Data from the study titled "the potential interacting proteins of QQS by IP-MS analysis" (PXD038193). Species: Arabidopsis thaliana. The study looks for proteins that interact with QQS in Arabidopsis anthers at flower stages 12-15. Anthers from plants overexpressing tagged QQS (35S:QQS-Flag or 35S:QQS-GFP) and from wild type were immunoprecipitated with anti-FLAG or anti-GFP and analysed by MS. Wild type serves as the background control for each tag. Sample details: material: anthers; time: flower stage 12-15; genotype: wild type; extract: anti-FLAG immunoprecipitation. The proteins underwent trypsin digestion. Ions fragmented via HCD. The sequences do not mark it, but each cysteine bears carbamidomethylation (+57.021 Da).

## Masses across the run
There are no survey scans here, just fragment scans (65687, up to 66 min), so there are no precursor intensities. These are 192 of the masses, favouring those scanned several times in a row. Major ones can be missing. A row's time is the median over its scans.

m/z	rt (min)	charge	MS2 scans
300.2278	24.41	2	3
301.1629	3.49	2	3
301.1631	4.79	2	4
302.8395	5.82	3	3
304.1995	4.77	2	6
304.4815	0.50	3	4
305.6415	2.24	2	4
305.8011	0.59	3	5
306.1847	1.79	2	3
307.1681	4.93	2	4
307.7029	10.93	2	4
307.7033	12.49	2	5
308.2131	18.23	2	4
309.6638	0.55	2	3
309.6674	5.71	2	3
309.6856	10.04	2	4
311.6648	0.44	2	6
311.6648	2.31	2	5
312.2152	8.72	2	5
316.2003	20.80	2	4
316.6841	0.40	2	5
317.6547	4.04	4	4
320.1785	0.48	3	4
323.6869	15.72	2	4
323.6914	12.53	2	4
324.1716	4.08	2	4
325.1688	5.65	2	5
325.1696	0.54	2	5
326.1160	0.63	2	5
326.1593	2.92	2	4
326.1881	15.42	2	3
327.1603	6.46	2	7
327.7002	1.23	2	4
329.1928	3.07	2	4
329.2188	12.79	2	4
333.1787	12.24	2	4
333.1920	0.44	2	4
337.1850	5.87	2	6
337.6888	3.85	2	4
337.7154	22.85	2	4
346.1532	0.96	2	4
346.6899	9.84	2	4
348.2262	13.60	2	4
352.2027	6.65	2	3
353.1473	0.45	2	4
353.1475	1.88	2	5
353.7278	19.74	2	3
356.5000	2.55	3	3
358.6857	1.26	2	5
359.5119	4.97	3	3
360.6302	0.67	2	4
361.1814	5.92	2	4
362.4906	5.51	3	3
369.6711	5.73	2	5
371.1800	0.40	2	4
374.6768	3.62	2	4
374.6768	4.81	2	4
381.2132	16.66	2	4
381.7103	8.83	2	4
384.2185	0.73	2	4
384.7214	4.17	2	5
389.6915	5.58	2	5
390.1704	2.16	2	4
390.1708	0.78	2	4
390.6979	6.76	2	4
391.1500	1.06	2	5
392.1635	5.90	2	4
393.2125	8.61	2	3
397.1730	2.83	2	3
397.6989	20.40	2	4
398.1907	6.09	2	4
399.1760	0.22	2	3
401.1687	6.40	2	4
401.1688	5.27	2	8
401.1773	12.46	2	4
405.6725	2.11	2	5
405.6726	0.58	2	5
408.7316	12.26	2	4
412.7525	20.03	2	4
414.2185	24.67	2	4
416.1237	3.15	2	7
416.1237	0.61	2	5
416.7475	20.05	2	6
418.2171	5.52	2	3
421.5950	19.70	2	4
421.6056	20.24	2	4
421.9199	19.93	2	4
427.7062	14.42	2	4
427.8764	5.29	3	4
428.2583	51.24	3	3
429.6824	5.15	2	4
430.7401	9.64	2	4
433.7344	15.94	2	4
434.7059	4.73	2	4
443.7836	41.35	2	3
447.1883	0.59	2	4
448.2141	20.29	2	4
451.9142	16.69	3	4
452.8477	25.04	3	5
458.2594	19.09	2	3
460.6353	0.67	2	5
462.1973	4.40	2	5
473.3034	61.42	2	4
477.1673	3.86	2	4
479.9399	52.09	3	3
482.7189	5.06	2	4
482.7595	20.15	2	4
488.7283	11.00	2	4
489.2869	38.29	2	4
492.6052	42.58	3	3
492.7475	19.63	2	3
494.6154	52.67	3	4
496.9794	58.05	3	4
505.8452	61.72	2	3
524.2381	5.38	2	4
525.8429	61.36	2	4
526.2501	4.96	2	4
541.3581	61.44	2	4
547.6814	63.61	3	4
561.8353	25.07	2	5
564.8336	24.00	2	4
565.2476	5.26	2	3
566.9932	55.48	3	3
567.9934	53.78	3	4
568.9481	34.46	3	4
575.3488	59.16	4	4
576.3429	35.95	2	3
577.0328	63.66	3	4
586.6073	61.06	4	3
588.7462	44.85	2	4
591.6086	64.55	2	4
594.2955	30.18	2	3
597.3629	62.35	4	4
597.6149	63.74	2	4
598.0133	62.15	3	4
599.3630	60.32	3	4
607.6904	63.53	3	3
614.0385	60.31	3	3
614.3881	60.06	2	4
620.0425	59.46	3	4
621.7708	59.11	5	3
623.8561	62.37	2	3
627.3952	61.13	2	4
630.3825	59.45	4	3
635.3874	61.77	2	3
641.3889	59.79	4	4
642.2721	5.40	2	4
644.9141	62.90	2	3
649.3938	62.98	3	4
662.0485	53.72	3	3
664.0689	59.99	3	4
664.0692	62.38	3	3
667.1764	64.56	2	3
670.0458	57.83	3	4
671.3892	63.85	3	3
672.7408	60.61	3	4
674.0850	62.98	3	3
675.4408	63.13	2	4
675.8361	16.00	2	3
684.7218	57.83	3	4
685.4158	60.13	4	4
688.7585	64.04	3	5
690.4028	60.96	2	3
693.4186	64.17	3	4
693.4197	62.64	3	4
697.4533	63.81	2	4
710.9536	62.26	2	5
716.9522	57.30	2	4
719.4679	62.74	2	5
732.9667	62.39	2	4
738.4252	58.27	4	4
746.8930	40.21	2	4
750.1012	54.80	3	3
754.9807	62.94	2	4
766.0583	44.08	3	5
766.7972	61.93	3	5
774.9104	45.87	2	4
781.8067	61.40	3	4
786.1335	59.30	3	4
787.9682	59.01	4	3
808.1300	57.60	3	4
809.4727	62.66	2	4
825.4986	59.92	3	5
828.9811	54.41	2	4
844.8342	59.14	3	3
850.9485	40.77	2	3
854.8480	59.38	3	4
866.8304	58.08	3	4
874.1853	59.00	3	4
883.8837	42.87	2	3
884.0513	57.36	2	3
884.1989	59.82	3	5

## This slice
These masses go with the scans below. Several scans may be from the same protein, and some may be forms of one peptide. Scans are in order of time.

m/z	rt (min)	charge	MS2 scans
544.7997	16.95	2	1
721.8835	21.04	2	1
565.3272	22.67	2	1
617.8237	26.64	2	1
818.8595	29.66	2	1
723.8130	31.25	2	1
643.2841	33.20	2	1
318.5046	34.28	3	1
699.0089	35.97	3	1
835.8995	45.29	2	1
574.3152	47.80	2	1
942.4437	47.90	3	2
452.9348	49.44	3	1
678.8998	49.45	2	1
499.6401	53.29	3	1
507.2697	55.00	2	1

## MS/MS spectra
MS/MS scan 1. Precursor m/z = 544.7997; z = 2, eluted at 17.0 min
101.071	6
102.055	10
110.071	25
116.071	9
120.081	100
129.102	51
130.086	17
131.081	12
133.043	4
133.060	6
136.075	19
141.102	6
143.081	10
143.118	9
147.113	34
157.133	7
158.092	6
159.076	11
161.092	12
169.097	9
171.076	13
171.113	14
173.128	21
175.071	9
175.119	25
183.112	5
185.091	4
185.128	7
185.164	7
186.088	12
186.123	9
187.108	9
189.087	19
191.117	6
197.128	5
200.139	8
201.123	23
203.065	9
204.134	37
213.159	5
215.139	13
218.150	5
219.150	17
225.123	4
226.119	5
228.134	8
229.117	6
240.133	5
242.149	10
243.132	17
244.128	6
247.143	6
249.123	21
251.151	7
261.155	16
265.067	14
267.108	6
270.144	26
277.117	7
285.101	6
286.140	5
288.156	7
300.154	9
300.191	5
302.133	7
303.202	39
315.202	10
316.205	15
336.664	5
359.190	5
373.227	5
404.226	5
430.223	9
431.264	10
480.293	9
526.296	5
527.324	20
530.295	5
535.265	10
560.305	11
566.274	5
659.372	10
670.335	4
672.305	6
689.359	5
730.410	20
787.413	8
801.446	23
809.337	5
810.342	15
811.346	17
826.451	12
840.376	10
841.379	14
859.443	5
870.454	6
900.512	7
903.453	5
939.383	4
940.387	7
What each peak is: 129.102 = y(1)-H2O | 147.113 = y(1) | 730.410 = y(7) | 189.087 = b(2) | 130.086 = y(1)-NH3 | 261.155 = y(2) | 171.076 = b(2)-H2O | 161.092 = a(2) | 560.305 = y(5) | 431.264 = y(4) | 102.055 = E immonium | 659.372 = y(6) | 430.223 = b(5) | 900.512 = y(9) | 244.128 = y(2)-NH3 | 359.190 = b(4)
Best hit: STIGAVEGINK
Estimated probability: 99%
Close rivals: nothing close
From: Probable cysteine protease RD21B (RD21B, Q9FMH8)

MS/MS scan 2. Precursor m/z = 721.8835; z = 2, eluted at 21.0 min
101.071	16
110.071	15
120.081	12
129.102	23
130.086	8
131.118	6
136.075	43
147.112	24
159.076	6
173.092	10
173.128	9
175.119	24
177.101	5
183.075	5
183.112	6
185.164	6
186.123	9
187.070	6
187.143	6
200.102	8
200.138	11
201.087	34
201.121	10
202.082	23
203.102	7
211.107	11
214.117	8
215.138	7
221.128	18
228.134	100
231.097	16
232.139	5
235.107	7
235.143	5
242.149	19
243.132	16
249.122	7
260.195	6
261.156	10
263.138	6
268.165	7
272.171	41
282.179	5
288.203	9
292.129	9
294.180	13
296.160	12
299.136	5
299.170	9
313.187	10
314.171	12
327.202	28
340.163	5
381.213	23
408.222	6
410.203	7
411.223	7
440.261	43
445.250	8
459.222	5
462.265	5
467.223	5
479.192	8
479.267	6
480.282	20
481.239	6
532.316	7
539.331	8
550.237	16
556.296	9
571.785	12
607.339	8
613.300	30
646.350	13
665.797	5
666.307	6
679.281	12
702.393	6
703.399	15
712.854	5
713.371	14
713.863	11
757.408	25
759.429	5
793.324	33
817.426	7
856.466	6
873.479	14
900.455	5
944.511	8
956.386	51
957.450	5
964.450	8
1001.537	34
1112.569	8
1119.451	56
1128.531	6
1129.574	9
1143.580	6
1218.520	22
What each peak is: 1001.537 = y(10) | 201.087 = b(2) | 147.112 = y(1) | 129.102 = y(1)-H2O | 101.071 = Q immonium | 713.371 = precursor-NH3++ | 873.479 = y(8) | 646.350 = y(6) | 296.160 = b(3)-H2O | 314.171 = b(3) | 173.092 = a(2) | 556.296 = y(11)-H2O++ | 1112.569 = y(11)-NH3 | 130.086 = y(1)-NH3 | 944.511 = y(9) | 532.316 = y(5) | 260.195 = y(2) | 481.239 = b(5)-H2O | 759.429 = y(7) | 183.075 = b(2)-H2O
Best hit: EALQGANLNGSQIK
Estimated probability: 99%
Close rivals: nothing close
From: Flowering time control protein FPA (FPA, Q8LPQ9)

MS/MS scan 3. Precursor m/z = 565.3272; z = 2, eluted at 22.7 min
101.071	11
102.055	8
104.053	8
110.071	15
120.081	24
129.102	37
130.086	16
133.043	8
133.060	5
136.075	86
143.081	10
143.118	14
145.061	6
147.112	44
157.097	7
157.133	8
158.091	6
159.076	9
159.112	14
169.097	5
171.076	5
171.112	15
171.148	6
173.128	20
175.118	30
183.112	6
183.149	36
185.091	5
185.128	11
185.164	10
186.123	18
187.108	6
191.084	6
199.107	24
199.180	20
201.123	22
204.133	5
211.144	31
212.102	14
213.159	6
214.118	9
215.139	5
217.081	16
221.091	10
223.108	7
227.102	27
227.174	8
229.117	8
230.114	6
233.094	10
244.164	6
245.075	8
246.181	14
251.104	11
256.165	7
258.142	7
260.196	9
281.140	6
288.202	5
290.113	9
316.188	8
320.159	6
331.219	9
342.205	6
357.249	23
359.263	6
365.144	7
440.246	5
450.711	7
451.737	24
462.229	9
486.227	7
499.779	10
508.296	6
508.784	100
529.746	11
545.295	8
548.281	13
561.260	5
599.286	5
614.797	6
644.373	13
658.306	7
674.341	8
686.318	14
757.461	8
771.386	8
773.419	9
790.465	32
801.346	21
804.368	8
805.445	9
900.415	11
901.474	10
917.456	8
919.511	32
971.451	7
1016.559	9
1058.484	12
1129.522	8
What each peak is: 508.784 = y(10)++ | 147.112 = y(1) | 129.102 = y(1)-H2O | 183.149 = a(2) | 919.511 = y(9) | 790.465 = y(8) | 211.144 = b(2) | 130.086 = y(1)-NH3 | 246.181 = y(2) | 499.779 = y(10)-H2O++ | 1016.559 = y(10) | 102.055 = E immonium | 771.386 = b(8) | 359.263 = y(3)
Best hit: LPEGSTSVLVK
Estimated probability: 99%
Close rivals: nothing close
From: Allyl alcohol dehydrogenase, putative (At1g26320, Q9C677)
Probably co-isolated: GSYGVVASAVDSHTGER (3+), giving 145.061 = b(2) | 175.118 = y(1) | 365.144 = b(4) | 462.229 = y(4) | 599.286 = y(5) | 686.318 = y(6) | 801.346 = y(7) | 900.415 = y(8) | 971.451 = y(9) | 1058.484 = y(10) | 1129.522 = y(11)

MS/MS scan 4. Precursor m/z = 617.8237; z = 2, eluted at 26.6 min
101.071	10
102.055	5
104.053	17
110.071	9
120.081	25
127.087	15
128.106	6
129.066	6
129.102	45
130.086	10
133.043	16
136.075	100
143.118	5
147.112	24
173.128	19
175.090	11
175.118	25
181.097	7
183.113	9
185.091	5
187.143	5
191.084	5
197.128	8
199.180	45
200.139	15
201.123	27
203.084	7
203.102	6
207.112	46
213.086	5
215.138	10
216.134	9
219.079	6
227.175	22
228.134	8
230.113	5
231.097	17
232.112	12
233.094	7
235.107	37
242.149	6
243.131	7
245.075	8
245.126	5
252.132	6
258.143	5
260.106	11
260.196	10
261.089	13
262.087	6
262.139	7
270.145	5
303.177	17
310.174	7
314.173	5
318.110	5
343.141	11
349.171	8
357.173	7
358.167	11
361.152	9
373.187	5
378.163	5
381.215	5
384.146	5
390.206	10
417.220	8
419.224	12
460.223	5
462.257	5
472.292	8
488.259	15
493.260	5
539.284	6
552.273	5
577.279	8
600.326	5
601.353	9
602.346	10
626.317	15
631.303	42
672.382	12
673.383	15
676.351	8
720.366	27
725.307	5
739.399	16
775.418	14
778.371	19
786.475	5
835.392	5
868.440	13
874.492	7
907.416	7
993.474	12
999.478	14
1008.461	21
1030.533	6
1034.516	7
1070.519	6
What each peak is: 129.102 = y(1)-H2O | 199.180 = a(2) | 631.303 = y(6) | 120.081 = F immonium | 147.112 = y(1) | 227.175 = b(2) | 1008.461 = y(9) | 778.371 = y(7) | 419.224 = y(4) | 130.086 = y(1)-NH3 | 907.416 = y(8) | 1070.519 = b(10)-H2O | 102.055 = E immonium | 552.273 = y(10)-H2O++
Best hit: LLTEFPDGNTK
Estimated probability: 90%
Close rivals: nothing close
From: Cleavage and polyadenylation specificity factor subunit 3-I (CPSF73-I, Q9C952)

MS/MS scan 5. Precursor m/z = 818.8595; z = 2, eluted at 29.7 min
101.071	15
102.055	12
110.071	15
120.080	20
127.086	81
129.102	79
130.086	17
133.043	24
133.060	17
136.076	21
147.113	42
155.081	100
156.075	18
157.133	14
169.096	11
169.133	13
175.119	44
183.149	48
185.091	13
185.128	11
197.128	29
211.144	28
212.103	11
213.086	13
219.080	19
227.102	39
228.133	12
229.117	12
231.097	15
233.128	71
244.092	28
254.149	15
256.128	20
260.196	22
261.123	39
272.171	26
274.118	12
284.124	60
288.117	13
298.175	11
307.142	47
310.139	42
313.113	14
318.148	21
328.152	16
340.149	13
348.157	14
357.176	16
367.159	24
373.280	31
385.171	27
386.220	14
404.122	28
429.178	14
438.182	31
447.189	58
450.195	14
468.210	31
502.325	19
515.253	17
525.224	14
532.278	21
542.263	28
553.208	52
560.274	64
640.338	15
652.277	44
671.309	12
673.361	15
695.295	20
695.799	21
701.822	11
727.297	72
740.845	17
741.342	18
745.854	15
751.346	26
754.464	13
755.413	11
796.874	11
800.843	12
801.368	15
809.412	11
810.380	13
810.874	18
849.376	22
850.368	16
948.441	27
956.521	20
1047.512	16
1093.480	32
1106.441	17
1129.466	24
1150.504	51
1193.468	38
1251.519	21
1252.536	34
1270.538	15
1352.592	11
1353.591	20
What each peak is: 129.102 = y(1)-H2O | 147.113 = y(1) | 261.123 = y(2)-NH3 | 244.092 = b(2) | 404.122 = b(3) | 948.441 = y(8) | 133.043 = C(cam) immonium | 849.376 = y(7) | 130.086 = y(1)-NH3 | 515.253 = y(9)-H2O++ | 1047.512 = y(9) | 101.071 = Q immonium | 102.055 = E immonium
Best hit: DQCWVVAENQEMK
Estimated probability: 90%
Close rivals: nothing close
From: hypothetical protein (AT9943_LOCUS474, A0A7G2DQU3)

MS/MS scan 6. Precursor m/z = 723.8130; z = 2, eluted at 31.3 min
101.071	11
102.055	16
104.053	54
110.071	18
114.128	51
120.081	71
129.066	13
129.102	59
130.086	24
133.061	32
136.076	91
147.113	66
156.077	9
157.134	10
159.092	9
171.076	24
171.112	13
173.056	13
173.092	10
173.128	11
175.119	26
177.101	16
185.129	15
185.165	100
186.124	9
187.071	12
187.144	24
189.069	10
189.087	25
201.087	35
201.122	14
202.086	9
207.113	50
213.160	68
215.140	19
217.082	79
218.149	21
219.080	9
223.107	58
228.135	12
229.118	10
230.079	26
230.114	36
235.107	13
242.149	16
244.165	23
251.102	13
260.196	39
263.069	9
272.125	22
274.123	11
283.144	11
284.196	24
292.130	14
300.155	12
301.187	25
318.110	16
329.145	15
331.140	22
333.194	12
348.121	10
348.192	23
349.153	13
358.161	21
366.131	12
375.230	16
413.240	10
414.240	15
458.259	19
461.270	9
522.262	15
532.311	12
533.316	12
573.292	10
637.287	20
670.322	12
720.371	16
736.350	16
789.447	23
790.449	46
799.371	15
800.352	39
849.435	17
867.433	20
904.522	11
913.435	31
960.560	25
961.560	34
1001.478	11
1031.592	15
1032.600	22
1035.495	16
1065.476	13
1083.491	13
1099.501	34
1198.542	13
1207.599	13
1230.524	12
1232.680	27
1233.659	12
What each peak is: 136.076 = Y immonium | 217.082 = b(2) | 147.113 = y(1) | 129.102 = y(1)-H2O | 104.053 = M immonium | 260.196 = y(2) | 800.352 = y(6) | 1099.501 = y(9) | 913.435 = y(7) | 189.087 = a(2) | 130.086 = y(1)-NH3 | 637.287 = y(5) | 458.259 = y(4)-CH4SO | 849.435 = y(7)-CH4SO | 375.230 = y(3) | 318.110 = internal-MGE | 102.055 = E immonium | 1035.495 = y(9)-CH4SO | 736.350 = y(6)-CH4SO | 522.262 = y(4) | 300.155 = internal-GEL | 1230.524 = y(10) | 573.292 = y(5)-CH4SO | 348.121 = b(3)
Best hit: TDMGELYDM(+15.99)DIK
Estimated probability: 99%
Close rivals: nothing close
From: UDP-glucose:glycoprotein glucosyltransferase (UGGT, Q0WL80)

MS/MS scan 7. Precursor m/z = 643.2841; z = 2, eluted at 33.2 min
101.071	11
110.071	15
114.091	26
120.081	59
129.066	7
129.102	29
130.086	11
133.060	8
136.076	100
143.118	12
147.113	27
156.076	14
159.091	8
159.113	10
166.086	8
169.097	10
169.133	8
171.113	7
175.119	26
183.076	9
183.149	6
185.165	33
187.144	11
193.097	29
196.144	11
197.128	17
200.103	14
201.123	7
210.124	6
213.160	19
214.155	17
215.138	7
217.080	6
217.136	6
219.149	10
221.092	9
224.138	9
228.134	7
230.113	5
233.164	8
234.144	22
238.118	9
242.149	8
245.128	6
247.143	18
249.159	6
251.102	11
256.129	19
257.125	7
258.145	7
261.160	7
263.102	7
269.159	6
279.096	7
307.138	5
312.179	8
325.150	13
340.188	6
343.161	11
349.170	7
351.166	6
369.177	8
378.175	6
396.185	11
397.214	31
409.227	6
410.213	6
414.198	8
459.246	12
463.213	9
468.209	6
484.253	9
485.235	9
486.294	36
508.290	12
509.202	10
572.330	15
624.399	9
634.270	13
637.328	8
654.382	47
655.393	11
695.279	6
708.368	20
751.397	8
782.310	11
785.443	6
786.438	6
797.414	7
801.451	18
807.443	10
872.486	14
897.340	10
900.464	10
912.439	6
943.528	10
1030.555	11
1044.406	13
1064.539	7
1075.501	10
What each peak is: 120.081 = F immonium | 129.102 = y(1)-H2O | 147.113 = y(1) | 214.155 = a(2) | 1044.406 = y(8) | 634.270 = precursor-H2O++ | 101.071 = a(1) | 130.086 = y(1)-NH3 | 782.310 = y(6) | 897.340 = y(7) | 509.202 = y(4) | 224.138 = b(2)-H2O | 242.149 = b(2) | 159.091 = W immonium | 349.170 = y(3) | 695.279 = y(5)
Best hit: QLFDSWCSDK
Estimated probability: 90%
Close rivals: nothing close
From: Cleavage and polyadenylation specificity factor subunit 3-I (CPSF73-I, Q9C952)

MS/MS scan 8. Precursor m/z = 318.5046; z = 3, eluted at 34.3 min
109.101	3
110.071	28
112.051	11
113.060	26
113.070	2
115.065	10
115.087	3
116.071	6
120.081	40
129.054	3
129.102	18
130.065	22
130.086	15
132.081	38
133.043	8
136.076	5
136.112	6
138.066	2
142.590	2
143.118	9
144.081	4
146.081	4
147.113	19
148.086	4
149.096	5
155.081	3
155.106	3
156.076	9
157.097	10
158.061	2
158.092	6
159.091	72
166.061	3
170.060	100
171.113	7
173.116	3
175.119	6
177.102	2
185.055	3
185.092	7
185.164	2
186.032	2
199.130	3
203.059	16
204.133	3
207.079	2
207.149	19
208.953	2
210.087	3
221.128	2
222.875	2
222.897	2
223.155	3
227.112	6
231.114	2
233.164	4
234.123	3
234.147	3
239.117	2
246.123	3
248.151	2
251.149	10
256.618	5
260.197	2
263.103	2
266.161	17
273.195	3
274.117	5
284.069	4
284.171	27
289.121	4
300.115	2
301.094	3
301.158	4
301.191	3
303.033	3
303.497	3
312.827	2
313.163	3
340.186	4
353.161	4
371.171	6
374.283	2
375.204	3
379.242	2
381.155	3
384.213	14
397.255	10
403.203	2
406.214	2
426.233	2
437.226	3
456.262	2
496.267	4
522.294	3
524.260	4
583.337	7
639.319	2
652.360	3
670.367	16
What each peak is: 159.091 = W immonium | 110.071 = H immonium | 284.171 = y(2) | 147.113 = y(1) | 129.102 = y(1)-H2O | 266.161 = y(2)-H2O | 670.367 = y(5) | 130.086 = y(1)-NH3 | 384.213 = y(6)++ | 397.255 = y(3) | 583.337 = y(4) | 371.171 = b(3) | 524.260 = internal-SWLH | 353.161 = b(3)-H2O | 437.226 = internal-WLH | 375.204 = y(6)-H2O++ | 199.130 = y(3)++ | 652.360 = y(5)-H2O | 312.827 = precursor-NH3+++ | 142.590 = y(2)++ | 379.242 = y(3)-H2O
Best hit: WPSWLHK
Estimated probability: 99%
Close rivals: nothing close
From: UDP-glucose:glycoprotein glucosyltransferase (UGGT, Q0WL80)

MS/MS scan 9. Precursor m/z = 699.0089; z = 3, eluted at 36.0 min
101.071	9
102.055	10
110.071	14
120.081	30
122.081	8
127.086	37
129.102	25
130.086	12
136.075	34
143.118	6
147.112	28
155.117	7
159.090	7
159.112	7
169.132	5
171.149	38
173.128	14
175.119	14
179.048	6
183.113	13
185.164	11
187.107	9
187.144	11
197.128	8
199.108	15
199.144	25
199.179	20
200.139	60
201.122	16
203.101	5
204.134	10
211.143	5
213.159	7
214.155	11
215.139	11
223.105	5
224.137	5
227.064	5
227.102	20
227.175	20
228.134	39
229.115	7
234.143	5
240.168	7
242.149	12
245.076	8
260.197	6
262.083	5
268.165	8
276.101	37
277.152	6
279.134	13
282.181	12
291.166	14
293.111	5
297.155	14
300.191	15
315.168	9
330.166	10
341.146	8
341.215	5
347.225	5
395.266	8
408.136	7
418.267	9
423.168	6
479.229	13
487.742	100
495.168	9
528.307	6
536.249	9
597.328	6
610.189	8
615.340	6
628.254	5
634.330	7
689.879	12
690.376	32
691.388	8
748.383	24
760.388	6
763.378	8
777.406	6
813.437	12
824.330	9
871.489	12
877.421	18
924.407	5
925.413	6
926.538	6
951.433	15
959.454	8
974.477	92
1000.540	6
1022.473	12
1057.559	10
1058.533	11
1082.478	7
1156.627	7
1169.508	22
What each peak is: 487.742 = y(9)++ | 974.477 = y(9) | 171.149 = a(2) | 136.075 = Y immonium | 147.112 = y(1) | 129.102 = y(1)-H2O | 199.144 = b(2) | 748.383 = y(7) | 877.421 = y(8) | 201.122 = y(4)-NH3++ | 300.191 = b(3) | 479.229 = y(9)-NH3++ | 1022.473 = b(9) | 282.181 = b(3)-H2O | 130.086 = y(1)-NH3 | 330.166 = internal-TID | 102.055 = E immonium | 418.267 = y(4) | 495.168 = internal-DSYE | 341.146 = internal-PEN | 395.266 = b(4)-H2O | 408.136 = internal-YED | 634.330 = y(6) | 528.307 = b(5) | 760.388 = b(7)-H2O | 597.328 = b(6)-H2O | 615.340 = b(6) | 260.197 = y(2) | 628.254 = internal-PENSEA | 347.225 = y(3)
Best hit: VVTIDSYEDVPENSEASLK
Estimated probability: 99%
Close rivals: nothing close
From: Probable cysteine protease RD21B (RD21B, Q9FMH8)
Probably co-isolated: NLSMGMNLGNMSK (2+), giving 228.134 = b(2) | 234.143 = y(2) | 315.168 = b(3) | 536.249 = y(5) | 763.378 = y(7) | 951.433 = y(9) | 1082.478 = y(10) | 1169.508 = y(11)

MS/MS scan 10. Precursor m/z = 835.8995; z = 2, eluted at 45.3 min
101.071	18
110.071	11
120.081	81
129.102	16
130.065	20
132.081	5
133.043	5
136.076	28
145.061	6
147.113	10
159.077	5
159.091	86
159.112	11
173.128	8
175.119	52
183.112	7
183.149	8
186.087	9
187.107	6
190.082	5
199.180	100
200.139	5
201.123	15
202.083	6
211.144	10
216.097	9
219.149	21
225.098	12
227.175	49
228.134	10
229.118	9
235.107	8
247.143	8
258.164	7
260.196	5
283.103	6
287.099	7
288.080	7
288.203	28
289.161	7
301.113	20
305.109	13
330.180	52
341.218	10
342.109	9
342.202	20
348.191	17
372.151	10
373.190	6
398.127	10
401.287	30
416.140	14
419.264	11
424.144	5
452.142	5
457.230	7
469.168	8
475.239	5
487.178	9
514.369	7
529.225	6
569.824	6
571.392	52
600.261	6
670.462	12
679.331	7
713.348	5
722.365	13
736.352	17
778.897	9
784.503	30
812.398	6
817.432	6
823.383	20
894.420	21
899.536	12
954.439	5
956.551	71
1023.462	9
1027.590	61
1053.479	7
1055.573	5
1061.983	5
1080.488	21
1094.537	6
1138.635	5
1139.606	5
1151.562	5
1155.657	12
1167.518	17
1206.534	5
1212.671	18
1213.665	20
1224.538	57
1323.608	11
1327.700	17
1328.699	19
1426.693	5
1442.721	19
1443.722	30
What each peak is: 159.091 = W immonium | 120.081 = F immonium | 1224.538 = y(12) | 330.180 = b(3)-H2O | 175.119 = y(1) | 1080.488 = y(10) | 894.420 = y(8) | 823.383 = y(7) | 348.191 = b(3) | 1167.518 = y(11) | 736.352 = y(6) | 201.123 = b(2) | 1323.608 = y(13) | 1023.462 = y(9) | 216.097 = internal-ASG | 173.128 = a(2) | 183.112 = b(2)-H2O | 679.331 = y(5) | 457.230 = y(3)-H2O | 289.161 = y(2) | 202.083 = internal-GSG | 475.239 = y(3) | 1206.534 = y(12)-H2O
Best hit: LSFVGSGEASGGFWNR
Estimated probability: 99%
Close rivals: nothing close
From: Thioredoxin reductase 1, mitochondrial (NTR1, Q39243)

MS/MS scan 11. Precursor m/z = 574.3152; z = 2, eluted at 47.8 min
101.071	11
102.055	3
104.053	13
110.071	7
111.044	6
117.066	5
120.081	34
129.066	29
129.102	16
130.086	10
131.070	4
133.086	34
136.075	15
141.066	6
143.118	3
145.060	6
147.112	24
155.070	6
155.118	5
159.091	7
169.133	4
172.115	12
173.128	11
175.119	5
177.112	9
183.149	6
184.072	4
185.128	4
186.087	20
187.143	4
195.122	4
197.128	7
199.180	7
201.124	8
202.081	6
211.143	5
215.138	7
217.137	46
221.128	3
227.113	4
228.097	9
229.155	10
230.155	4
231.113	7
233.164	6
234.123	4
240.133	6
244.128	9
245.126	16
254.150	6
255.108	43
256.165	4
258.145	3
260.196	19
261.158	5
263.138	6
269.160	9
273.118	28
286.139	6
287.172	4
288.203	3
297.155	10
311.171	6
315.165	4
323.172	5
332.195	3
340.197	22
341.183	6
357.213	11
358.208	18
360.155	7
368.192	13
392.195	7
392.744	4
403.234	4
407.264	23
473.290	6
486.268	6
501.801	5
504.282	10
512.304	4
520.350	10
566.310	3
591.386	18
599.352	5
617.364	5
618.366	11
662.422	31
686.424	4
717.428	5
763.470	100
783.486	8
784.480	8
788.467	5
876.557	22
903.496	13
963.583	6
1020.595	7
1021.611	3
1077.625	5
What each peak is: 217.137 = a(2) | 147.112 = y(1) | 129.102 = y(1)-H2O | 903.496 = y(8) | 104.053 = M immonium | 618.366 = y(5) | 130.086 = y(1)-NH3 | 360.155 = b(3) | 392.195 = y(3) | 717.428 = y(6) | 788.467 = y(7)
Best hit: MLDAVLINMK
Estimated probability: 60%
Close rivals: MLDAVLLNMK (prob. 25%)
I/L variants: identical fragment masses.
From: Allyl alcohol dehydrogenase, putative (At1g26320, Q9C677)
Probably co-isolated: AGGSITAALFLK (2+), giving 129.066 = b(2) | 186.087 = b(3) | 260.196 = y(2) | 273.118 = b(4) | 407.264 = y(3) | 520.350 = y(4) | 591.386 = y(5) | 662.422 = y(6) | 763.470 = y(7) | 876.557 = y(8) | 963.583 = y(9) | 1077.625 = y(11)

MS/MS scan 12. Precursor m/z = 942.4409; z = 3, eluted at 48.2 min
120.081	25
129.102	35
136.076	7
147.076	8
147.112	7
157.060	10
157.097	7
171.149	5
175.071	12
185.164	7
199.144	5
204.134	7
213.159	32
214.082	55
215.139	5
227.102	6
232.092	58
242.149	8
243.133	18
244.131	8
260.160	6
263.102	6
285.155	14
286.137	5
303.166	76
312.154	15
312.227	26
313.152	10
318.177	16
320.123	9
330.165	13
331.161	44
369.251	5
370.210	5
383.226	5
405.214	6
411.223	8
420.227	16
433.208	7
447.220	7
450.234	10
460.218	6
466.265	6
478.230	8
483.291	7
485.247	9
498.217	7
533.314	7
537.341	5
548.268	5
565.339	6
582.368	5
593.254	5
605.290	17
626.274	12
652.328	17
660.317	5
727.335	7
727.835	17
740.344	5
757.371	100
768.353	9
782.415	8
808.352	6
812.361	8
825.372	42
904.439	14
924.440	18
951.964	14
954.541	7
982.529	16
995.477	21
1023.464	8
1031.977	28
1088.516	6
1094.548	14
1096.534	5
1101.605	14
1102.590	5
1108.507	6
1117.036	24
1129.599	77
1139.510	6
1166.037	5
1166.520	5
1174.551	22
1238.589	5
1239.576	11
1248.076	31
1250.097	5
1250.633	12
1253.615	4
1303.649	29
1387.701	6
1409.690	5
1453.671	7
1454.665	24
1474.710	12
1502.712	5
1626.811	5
What each peak is: 303.166 = a(4) | 232.092 = b(3) | 214.082 = b(3)-H2O | 331.161 = b(4) | 825.372 = y(8) | 129.102 = y(1)-H2O | 1248.076 = y(24)++ | 1031.977 = y(20)++ | 120.081 = F immonium | 1117.036 = y(22)++ | 1174.551 = y(23)++ | 995.477 = y(10) | 924.440 = y(9) | 243.133 = internal-EL | 605.290 = y(6) | 318.177 = y(3) | 951.964 = y(19)++ | 1094.548 = y(11) | 1250.633 = y(13) | 175.071 = b(2) | 1239.576 = y(24)-NH3++ | 157.060 = b(2)-H2O | 450.234 = a(5) | 313.152 = b(4)-H2O | 320.123 = internal-FDG | 768.353 = y(7) | 1023.464 = y(20)-NH3++ | 147.076 = a(2) | 478.230 = b(5) | 244.131 = internal-SGV | 204.134 = y(2) | 447.220 = y(4) | 433.208 = internal-FDGL | 147.112 = y(1) | 157.097 = internal-GV | 136.076 = Y immonium | 1108.507 = y(22)-NH3++ | 460.218 = b(5)-H2O | 1387.701 = y(14) | 808.352 = y(8)-NH3 | 263.102 = internal-FD | 1088.516 = y(21)++ | 215.139 = internal-EL-CO | 286.137 = internal-DGL | 1502.712 = y(15) | 1166.037 = y(23)-NH3++ | 369.251 = internal-VVAV | 593.254 = b(6) | 548.268 = y(5) | 171.149 = internal-VV-CO | 199.144 = internal-VV
Best hit: SSGVFDGLCGTELDHGVVAVGYGTENGK
Estimated probability: 99%
Close rivals: nothing close
From: Probable cysteine protease RD21B (RD21B, Q9FMH8)

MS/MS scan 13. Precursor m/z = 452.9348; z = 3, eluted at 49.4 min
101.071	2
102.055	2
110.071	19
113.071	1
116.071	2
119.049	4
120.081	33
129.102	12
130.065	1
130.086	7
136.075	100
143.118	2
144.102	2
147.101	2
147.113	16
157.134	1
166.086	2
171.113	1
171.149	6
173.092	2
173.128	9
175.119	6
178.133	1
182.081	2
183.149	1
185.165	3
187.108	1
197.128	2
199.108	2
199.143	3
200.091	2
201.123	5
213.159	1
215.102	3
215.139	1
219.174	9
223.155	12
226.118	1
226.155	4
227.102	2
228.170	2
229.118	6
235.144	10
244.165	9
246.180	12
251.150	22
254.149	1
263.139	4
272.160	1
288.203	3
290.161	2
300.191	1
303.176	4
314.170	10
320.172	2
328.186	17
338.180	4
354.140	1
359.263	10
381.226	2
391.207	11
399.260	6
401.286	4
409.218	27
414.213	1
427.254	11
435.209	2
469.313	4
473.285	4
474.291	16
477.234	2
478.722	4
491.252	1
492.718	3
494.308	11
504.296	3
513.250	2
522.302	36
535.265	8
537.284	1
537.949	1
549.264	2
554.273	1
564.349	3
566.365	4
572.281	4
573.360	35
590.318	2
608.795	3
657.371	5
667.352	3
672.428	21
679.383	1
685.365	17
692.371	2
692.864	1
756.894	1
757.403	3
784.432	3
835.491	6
What each peak is: 136.075 = Y immonium | 522.302 = b(5) | 573.360 = y(5) | 409.218 = b(4) | 251.150 = b(2) | 672.428 = y(6) | 110.071 = H immonium | 685.365 = b(6) | 328.186 = internal-VDL | 474.291 = y(4) | 147.113 = y(1) | 223.155 = a(2) | 129.102 = y(1)-H2O | 246.180 = y(2) | 494.308 = a(5) | 391.207 = b(4)-H2O | 427.254 = internal-VVDL | 314.170 = internal-VVD | 235.144 = internal-YV-CO | 359.263 = y(3) | 173.128 = internal-IS-CO | 130.086 = y(1)-NH3 | 229.118 = internal-DL | 835.491 = y(7) | 171.149 = internal-VV-CO | 657.371 = a(6) | 201.123 = internal-IS | 338.180 = b(3) | 263.139 = internal-YV | 199.143 = internal-VV | 215.102 = internal-VD | 667.352 = b(6)-H2O | 504.296 = b(5)-H2O | 784.432 = b(7) | 185.165 = internal-LV-CO | 320.172 = b(3)-H2O | 477.234 = internal-YVVD | 381.226 = a(4) | 228.170 = y(2)-H2O | 254.149 = internal-ISA-H2O | 187.108 = internal-VD-CO | 213.159 = internal-LV | 272.160 = internal-ISA
Best hit: HISALYVVDLVK
Estimated probability: 99%
Close rivals: nothing close
From: UDP-glucose:glycoprotein glucosyltransferase (UGGT, Q0WL80)

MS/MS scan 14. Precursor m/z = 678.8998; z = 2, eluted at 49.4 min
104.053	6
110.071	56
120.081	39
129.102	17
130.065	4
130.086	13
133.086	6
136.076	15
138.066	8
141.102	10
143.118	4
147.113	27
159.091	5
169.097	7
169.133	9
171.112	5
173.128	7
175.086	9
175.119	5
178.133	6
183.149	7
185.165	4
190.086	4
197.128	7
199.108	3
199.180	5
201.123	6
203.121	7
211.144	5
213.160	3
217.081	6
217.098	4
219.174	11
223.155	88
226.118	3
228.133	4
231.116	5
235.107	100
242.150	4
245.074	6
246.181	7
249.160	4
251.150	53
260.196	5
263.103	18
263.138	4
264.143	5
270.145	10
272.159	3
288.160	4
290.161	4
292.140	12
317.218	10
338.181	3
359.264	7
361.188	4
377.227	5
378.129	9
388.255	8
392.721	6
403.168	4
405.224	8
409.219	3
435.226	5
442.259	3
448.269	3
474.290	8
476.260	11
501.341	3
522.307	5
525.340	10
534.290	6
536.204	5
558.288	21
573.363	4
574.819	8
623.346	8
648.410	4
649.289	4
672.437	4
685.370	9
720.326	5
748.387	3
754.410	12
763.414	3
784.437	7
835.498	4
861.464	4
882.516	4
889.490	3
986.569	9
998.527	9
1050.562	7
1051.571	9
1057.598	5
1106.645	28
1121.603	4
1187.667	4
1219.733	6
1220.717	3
The same neutral mass as scan 13, at another charge and at about the same time. Recurring here: scan 13's b(7), y(1), y(2), y(3), y(4), y(5), y(6) and y(7).
What each peak is: 223.155 = a(2) | 110.071 = H immonium | 251.150 = b(2) | 1106.645 = y(10) | 147.113 = y(1) | 129.102 = y(1)-H2O | 136.076 = Y immonium | 130.086 = y(1)-NH3 | 998.527 = b(9) | 685.370 = b(6) | 474.290 = y(4) | 784.437 = b(7) | 359.264 = y(3) | 246.181 = y(2) | 392.721 = b(7)++ | 1219.733 = y(11) | 522.307 = b(5) | 435.226 = internal-SALY | 672.437 = y(6) | 573.363 = y(5) | 835.498 = y(7) | 338.181 = b(3) | 442.259 = b(8)++ | 272.159 = internal-ISA | 409.219 = b(4)
Best hit: HISALYVVDLVK
Estimated probability: 99%
Close rivals: nothing close
From: UDP-glucose:glycoprotein glucosyltransferase (UGGT, Q0WL80)

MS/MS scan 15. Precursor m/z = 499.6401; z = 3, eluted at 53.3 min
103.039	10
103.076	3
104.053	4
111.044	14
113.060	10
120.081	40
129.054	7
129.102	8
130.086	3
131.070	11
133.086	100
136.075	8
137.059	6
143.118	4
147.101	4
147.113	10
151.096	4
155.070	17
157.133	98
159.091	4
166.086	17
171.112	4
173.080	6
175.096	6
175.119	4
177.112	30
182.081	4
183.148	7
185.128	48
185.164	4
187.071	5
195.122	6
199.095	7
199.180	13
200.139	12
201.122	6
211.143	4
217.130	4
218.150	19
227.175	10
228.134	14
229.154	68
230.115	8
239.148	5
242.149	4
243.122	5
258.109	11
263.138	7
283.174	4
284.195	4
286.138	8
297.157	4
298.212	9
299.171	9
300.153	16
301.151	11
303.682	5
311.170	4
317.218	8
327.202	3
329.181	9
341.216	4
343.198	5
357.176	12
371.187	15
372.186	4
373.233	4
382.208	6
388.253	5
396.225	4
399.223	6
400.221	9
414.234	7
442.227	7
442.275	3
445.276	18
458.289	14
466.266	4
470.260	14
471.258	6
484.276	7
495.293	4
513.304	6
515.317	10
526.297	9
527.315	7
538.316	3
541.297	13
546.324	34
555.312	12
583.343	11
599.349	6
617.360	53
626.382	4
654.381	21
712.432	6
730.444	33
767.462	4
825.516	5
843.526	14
What each peak is: 157.133 = a(2) | 617.360 = y(7) | 185.128 = b(2) | 546.324 = y(6) | 730.444 = y(8) | 654.381 = b(7) | 218.150 = y(2) | 445.276 = y(5) | 300.153 = internal-LAD | 843.526 = y(9) | 228.134 = internal-GAV | 357.176 = internal-ADAV | 555.312 = b(6) | 200.139 = y(2)-H2O | 301.151 = internal-ATGA | 258.109 = internal-ADA | 147.113 = y(1) | 298.212 = b(3) | 299.171 = internal-GAVA | 329.181 = internal-TGAV | 286.138 = internal-DAV | 129.102 = y(1)-H2O | 230.115 = internal-ATG | 317.218 = y(3) | 484.276 = b(5) | 527.315 = a(6) | 201.122 = y(2)-NH3 | 712.432 = y(8)-H2O | 599.349 = y(7)-H2O | 399.223 = internal-DAVI | 825.516 = y(9)-H2O | 343.198 = internal-LATG | 388.253 = y(4) | 626.382 = a(7) | 284.195 = internal-AVI | 466.266 = b(5)-H2O | 242.149 = internal-AVA | 767.462 = b(8) | 130.086 = y(1)-NH3
Best hit: AILADAVILATGAVAK
Estimated probability: 99%
Close rivals: nothing close
From: Thioredoxin reductase 1, mitochondrial (NTR1, Q39243)

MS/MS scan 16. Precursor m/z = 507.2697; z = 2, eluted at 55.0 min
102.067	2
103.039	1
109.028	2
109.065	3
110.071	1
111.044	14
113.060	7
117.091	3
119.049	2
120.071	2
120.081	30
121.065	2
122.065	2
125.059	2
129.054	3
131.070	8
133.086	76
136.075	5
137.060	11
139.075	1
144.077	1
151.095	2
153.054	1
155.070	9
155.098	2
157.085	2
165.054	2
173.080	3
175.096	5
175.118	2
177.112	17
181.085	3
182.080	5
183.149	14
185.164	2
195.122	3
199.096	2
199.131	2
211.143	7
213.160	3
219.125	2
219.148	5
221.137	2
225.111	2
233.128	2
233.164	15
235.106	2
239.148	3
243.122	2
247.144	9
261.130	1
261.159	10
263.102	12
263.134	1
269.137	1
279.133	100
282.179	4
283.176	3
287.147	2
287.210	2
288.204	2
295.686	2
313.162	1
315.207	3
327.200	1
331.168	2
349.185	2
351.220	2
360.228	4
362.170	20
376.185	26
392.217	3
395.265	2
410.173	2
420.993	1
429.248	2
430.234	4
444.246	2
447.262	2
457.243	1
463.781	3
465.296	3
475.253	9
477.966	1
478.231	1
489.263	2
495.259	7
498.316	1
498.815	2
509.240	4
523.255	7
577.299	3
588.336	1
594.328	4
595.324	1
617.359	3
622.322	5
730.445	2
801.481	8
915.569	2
What each peak is: 279.133 = y(2) | 120.081 = F immonium | 376.185 = b(3) | 362.170 = internal-DFV | 233.164 = a(2) | 261.159 = b(2) | 475.253 = internal-LDFV | 523.255 = b(4) | 495.259 = a(4) | 136.075 = Y immonium | 182.080 = y(1) | 622.322 = b(5) | 360.228 = internal-FVL | 594.328 = a(5) | 392.217 = y(3)
Best hit: FLDFVLPY
Estimated probability: 99%
Close rivals: nothing close
From: Allyl alcohol dehydrogenase, putative (At1g26320, Q9C677)

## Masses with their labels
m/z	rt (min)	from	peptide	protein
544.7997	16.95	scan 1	STIGAVEGINK	RD21B
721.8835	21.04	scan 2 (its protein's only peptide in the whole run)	EALQGANLNGSQIK	FPA (rests on one peptide)
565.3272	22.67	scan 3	LPEGSTSVLVK	Allyl alcohol dehydrogenase, putative (Q9C677)
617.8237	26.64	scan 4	LLTEFPDGNTK	CPSF73-I
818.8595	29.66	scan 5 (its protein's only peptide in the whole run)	DQCWVVAENQEMK	hypothetical protein (A0A7G2DQU3) (rests on one peptide)
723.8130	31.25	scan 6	TDMGELYDM(+15.99)DIK	UGGT
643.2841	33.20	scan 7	QLFDSWCSDK	CPSF73-I
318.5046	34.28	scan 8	WPSWLHK	UGGT
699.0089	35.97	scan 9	VVTIDSYEDVPENSEASLK	RD21B
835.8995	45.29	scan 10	LSFVGSGEASGGFWNR	NTR1
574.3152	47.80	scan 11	MLDAVLINMK (I or L uncertain)	Allyl alcohol dehydrogenase, putative (Q9C677)
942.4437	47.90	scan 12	SSGVFDGLCGTELDHGVVAVGYGTENGK	RD21B
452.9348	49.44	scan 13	HISALYVVDLVK	UGGT
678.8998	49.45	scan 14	HISALYVVDLVK	UGGT
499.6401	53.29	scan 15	AILADAVILATGAVAK	NTR1
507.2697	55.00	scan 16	FLDFVLPY	Allyl alcohol dehydrogenase, putative (Q9C677)

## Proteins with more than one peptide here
- Scans 1, 9 and 12: 3 peptides of Probable cysteine protease RD21B (RD21B, Q9FMH8). These scans cover residues 166-176, 243-261 and 284-311 of its 463 residues.
- Scans 3, 11 and 16: 3 peptides of Allyl alcohol dehydrogenase, putative (At1g26320, Q9C677). These scans cover residues 40-50, 243-252 and 302-309 of its 351 residues.
- Scans 4 and 7: 2 peptides of Cleavage and polyadenylation specificity factor subunit 3-I (CPSF73-I, Q9C952). These scans cover residues 349-358 and 441-451 of its 693 residues.
- Scans 6, 8, 13 and 14: 3 peptides of UDP-glucose:glycoprotein glucosyltransferase (UGGT, Q0WL80). These scans cover residues 1366-1372, 1410-1421 and 1458-1469 of its 1613 residues.
- Scans 10 and 15: 2 peptides of Thioredoxin reductase 1, mitochondrial (NTR1, Q39243). These scans cover residues 152-167 and 169-184 of its 375 residues.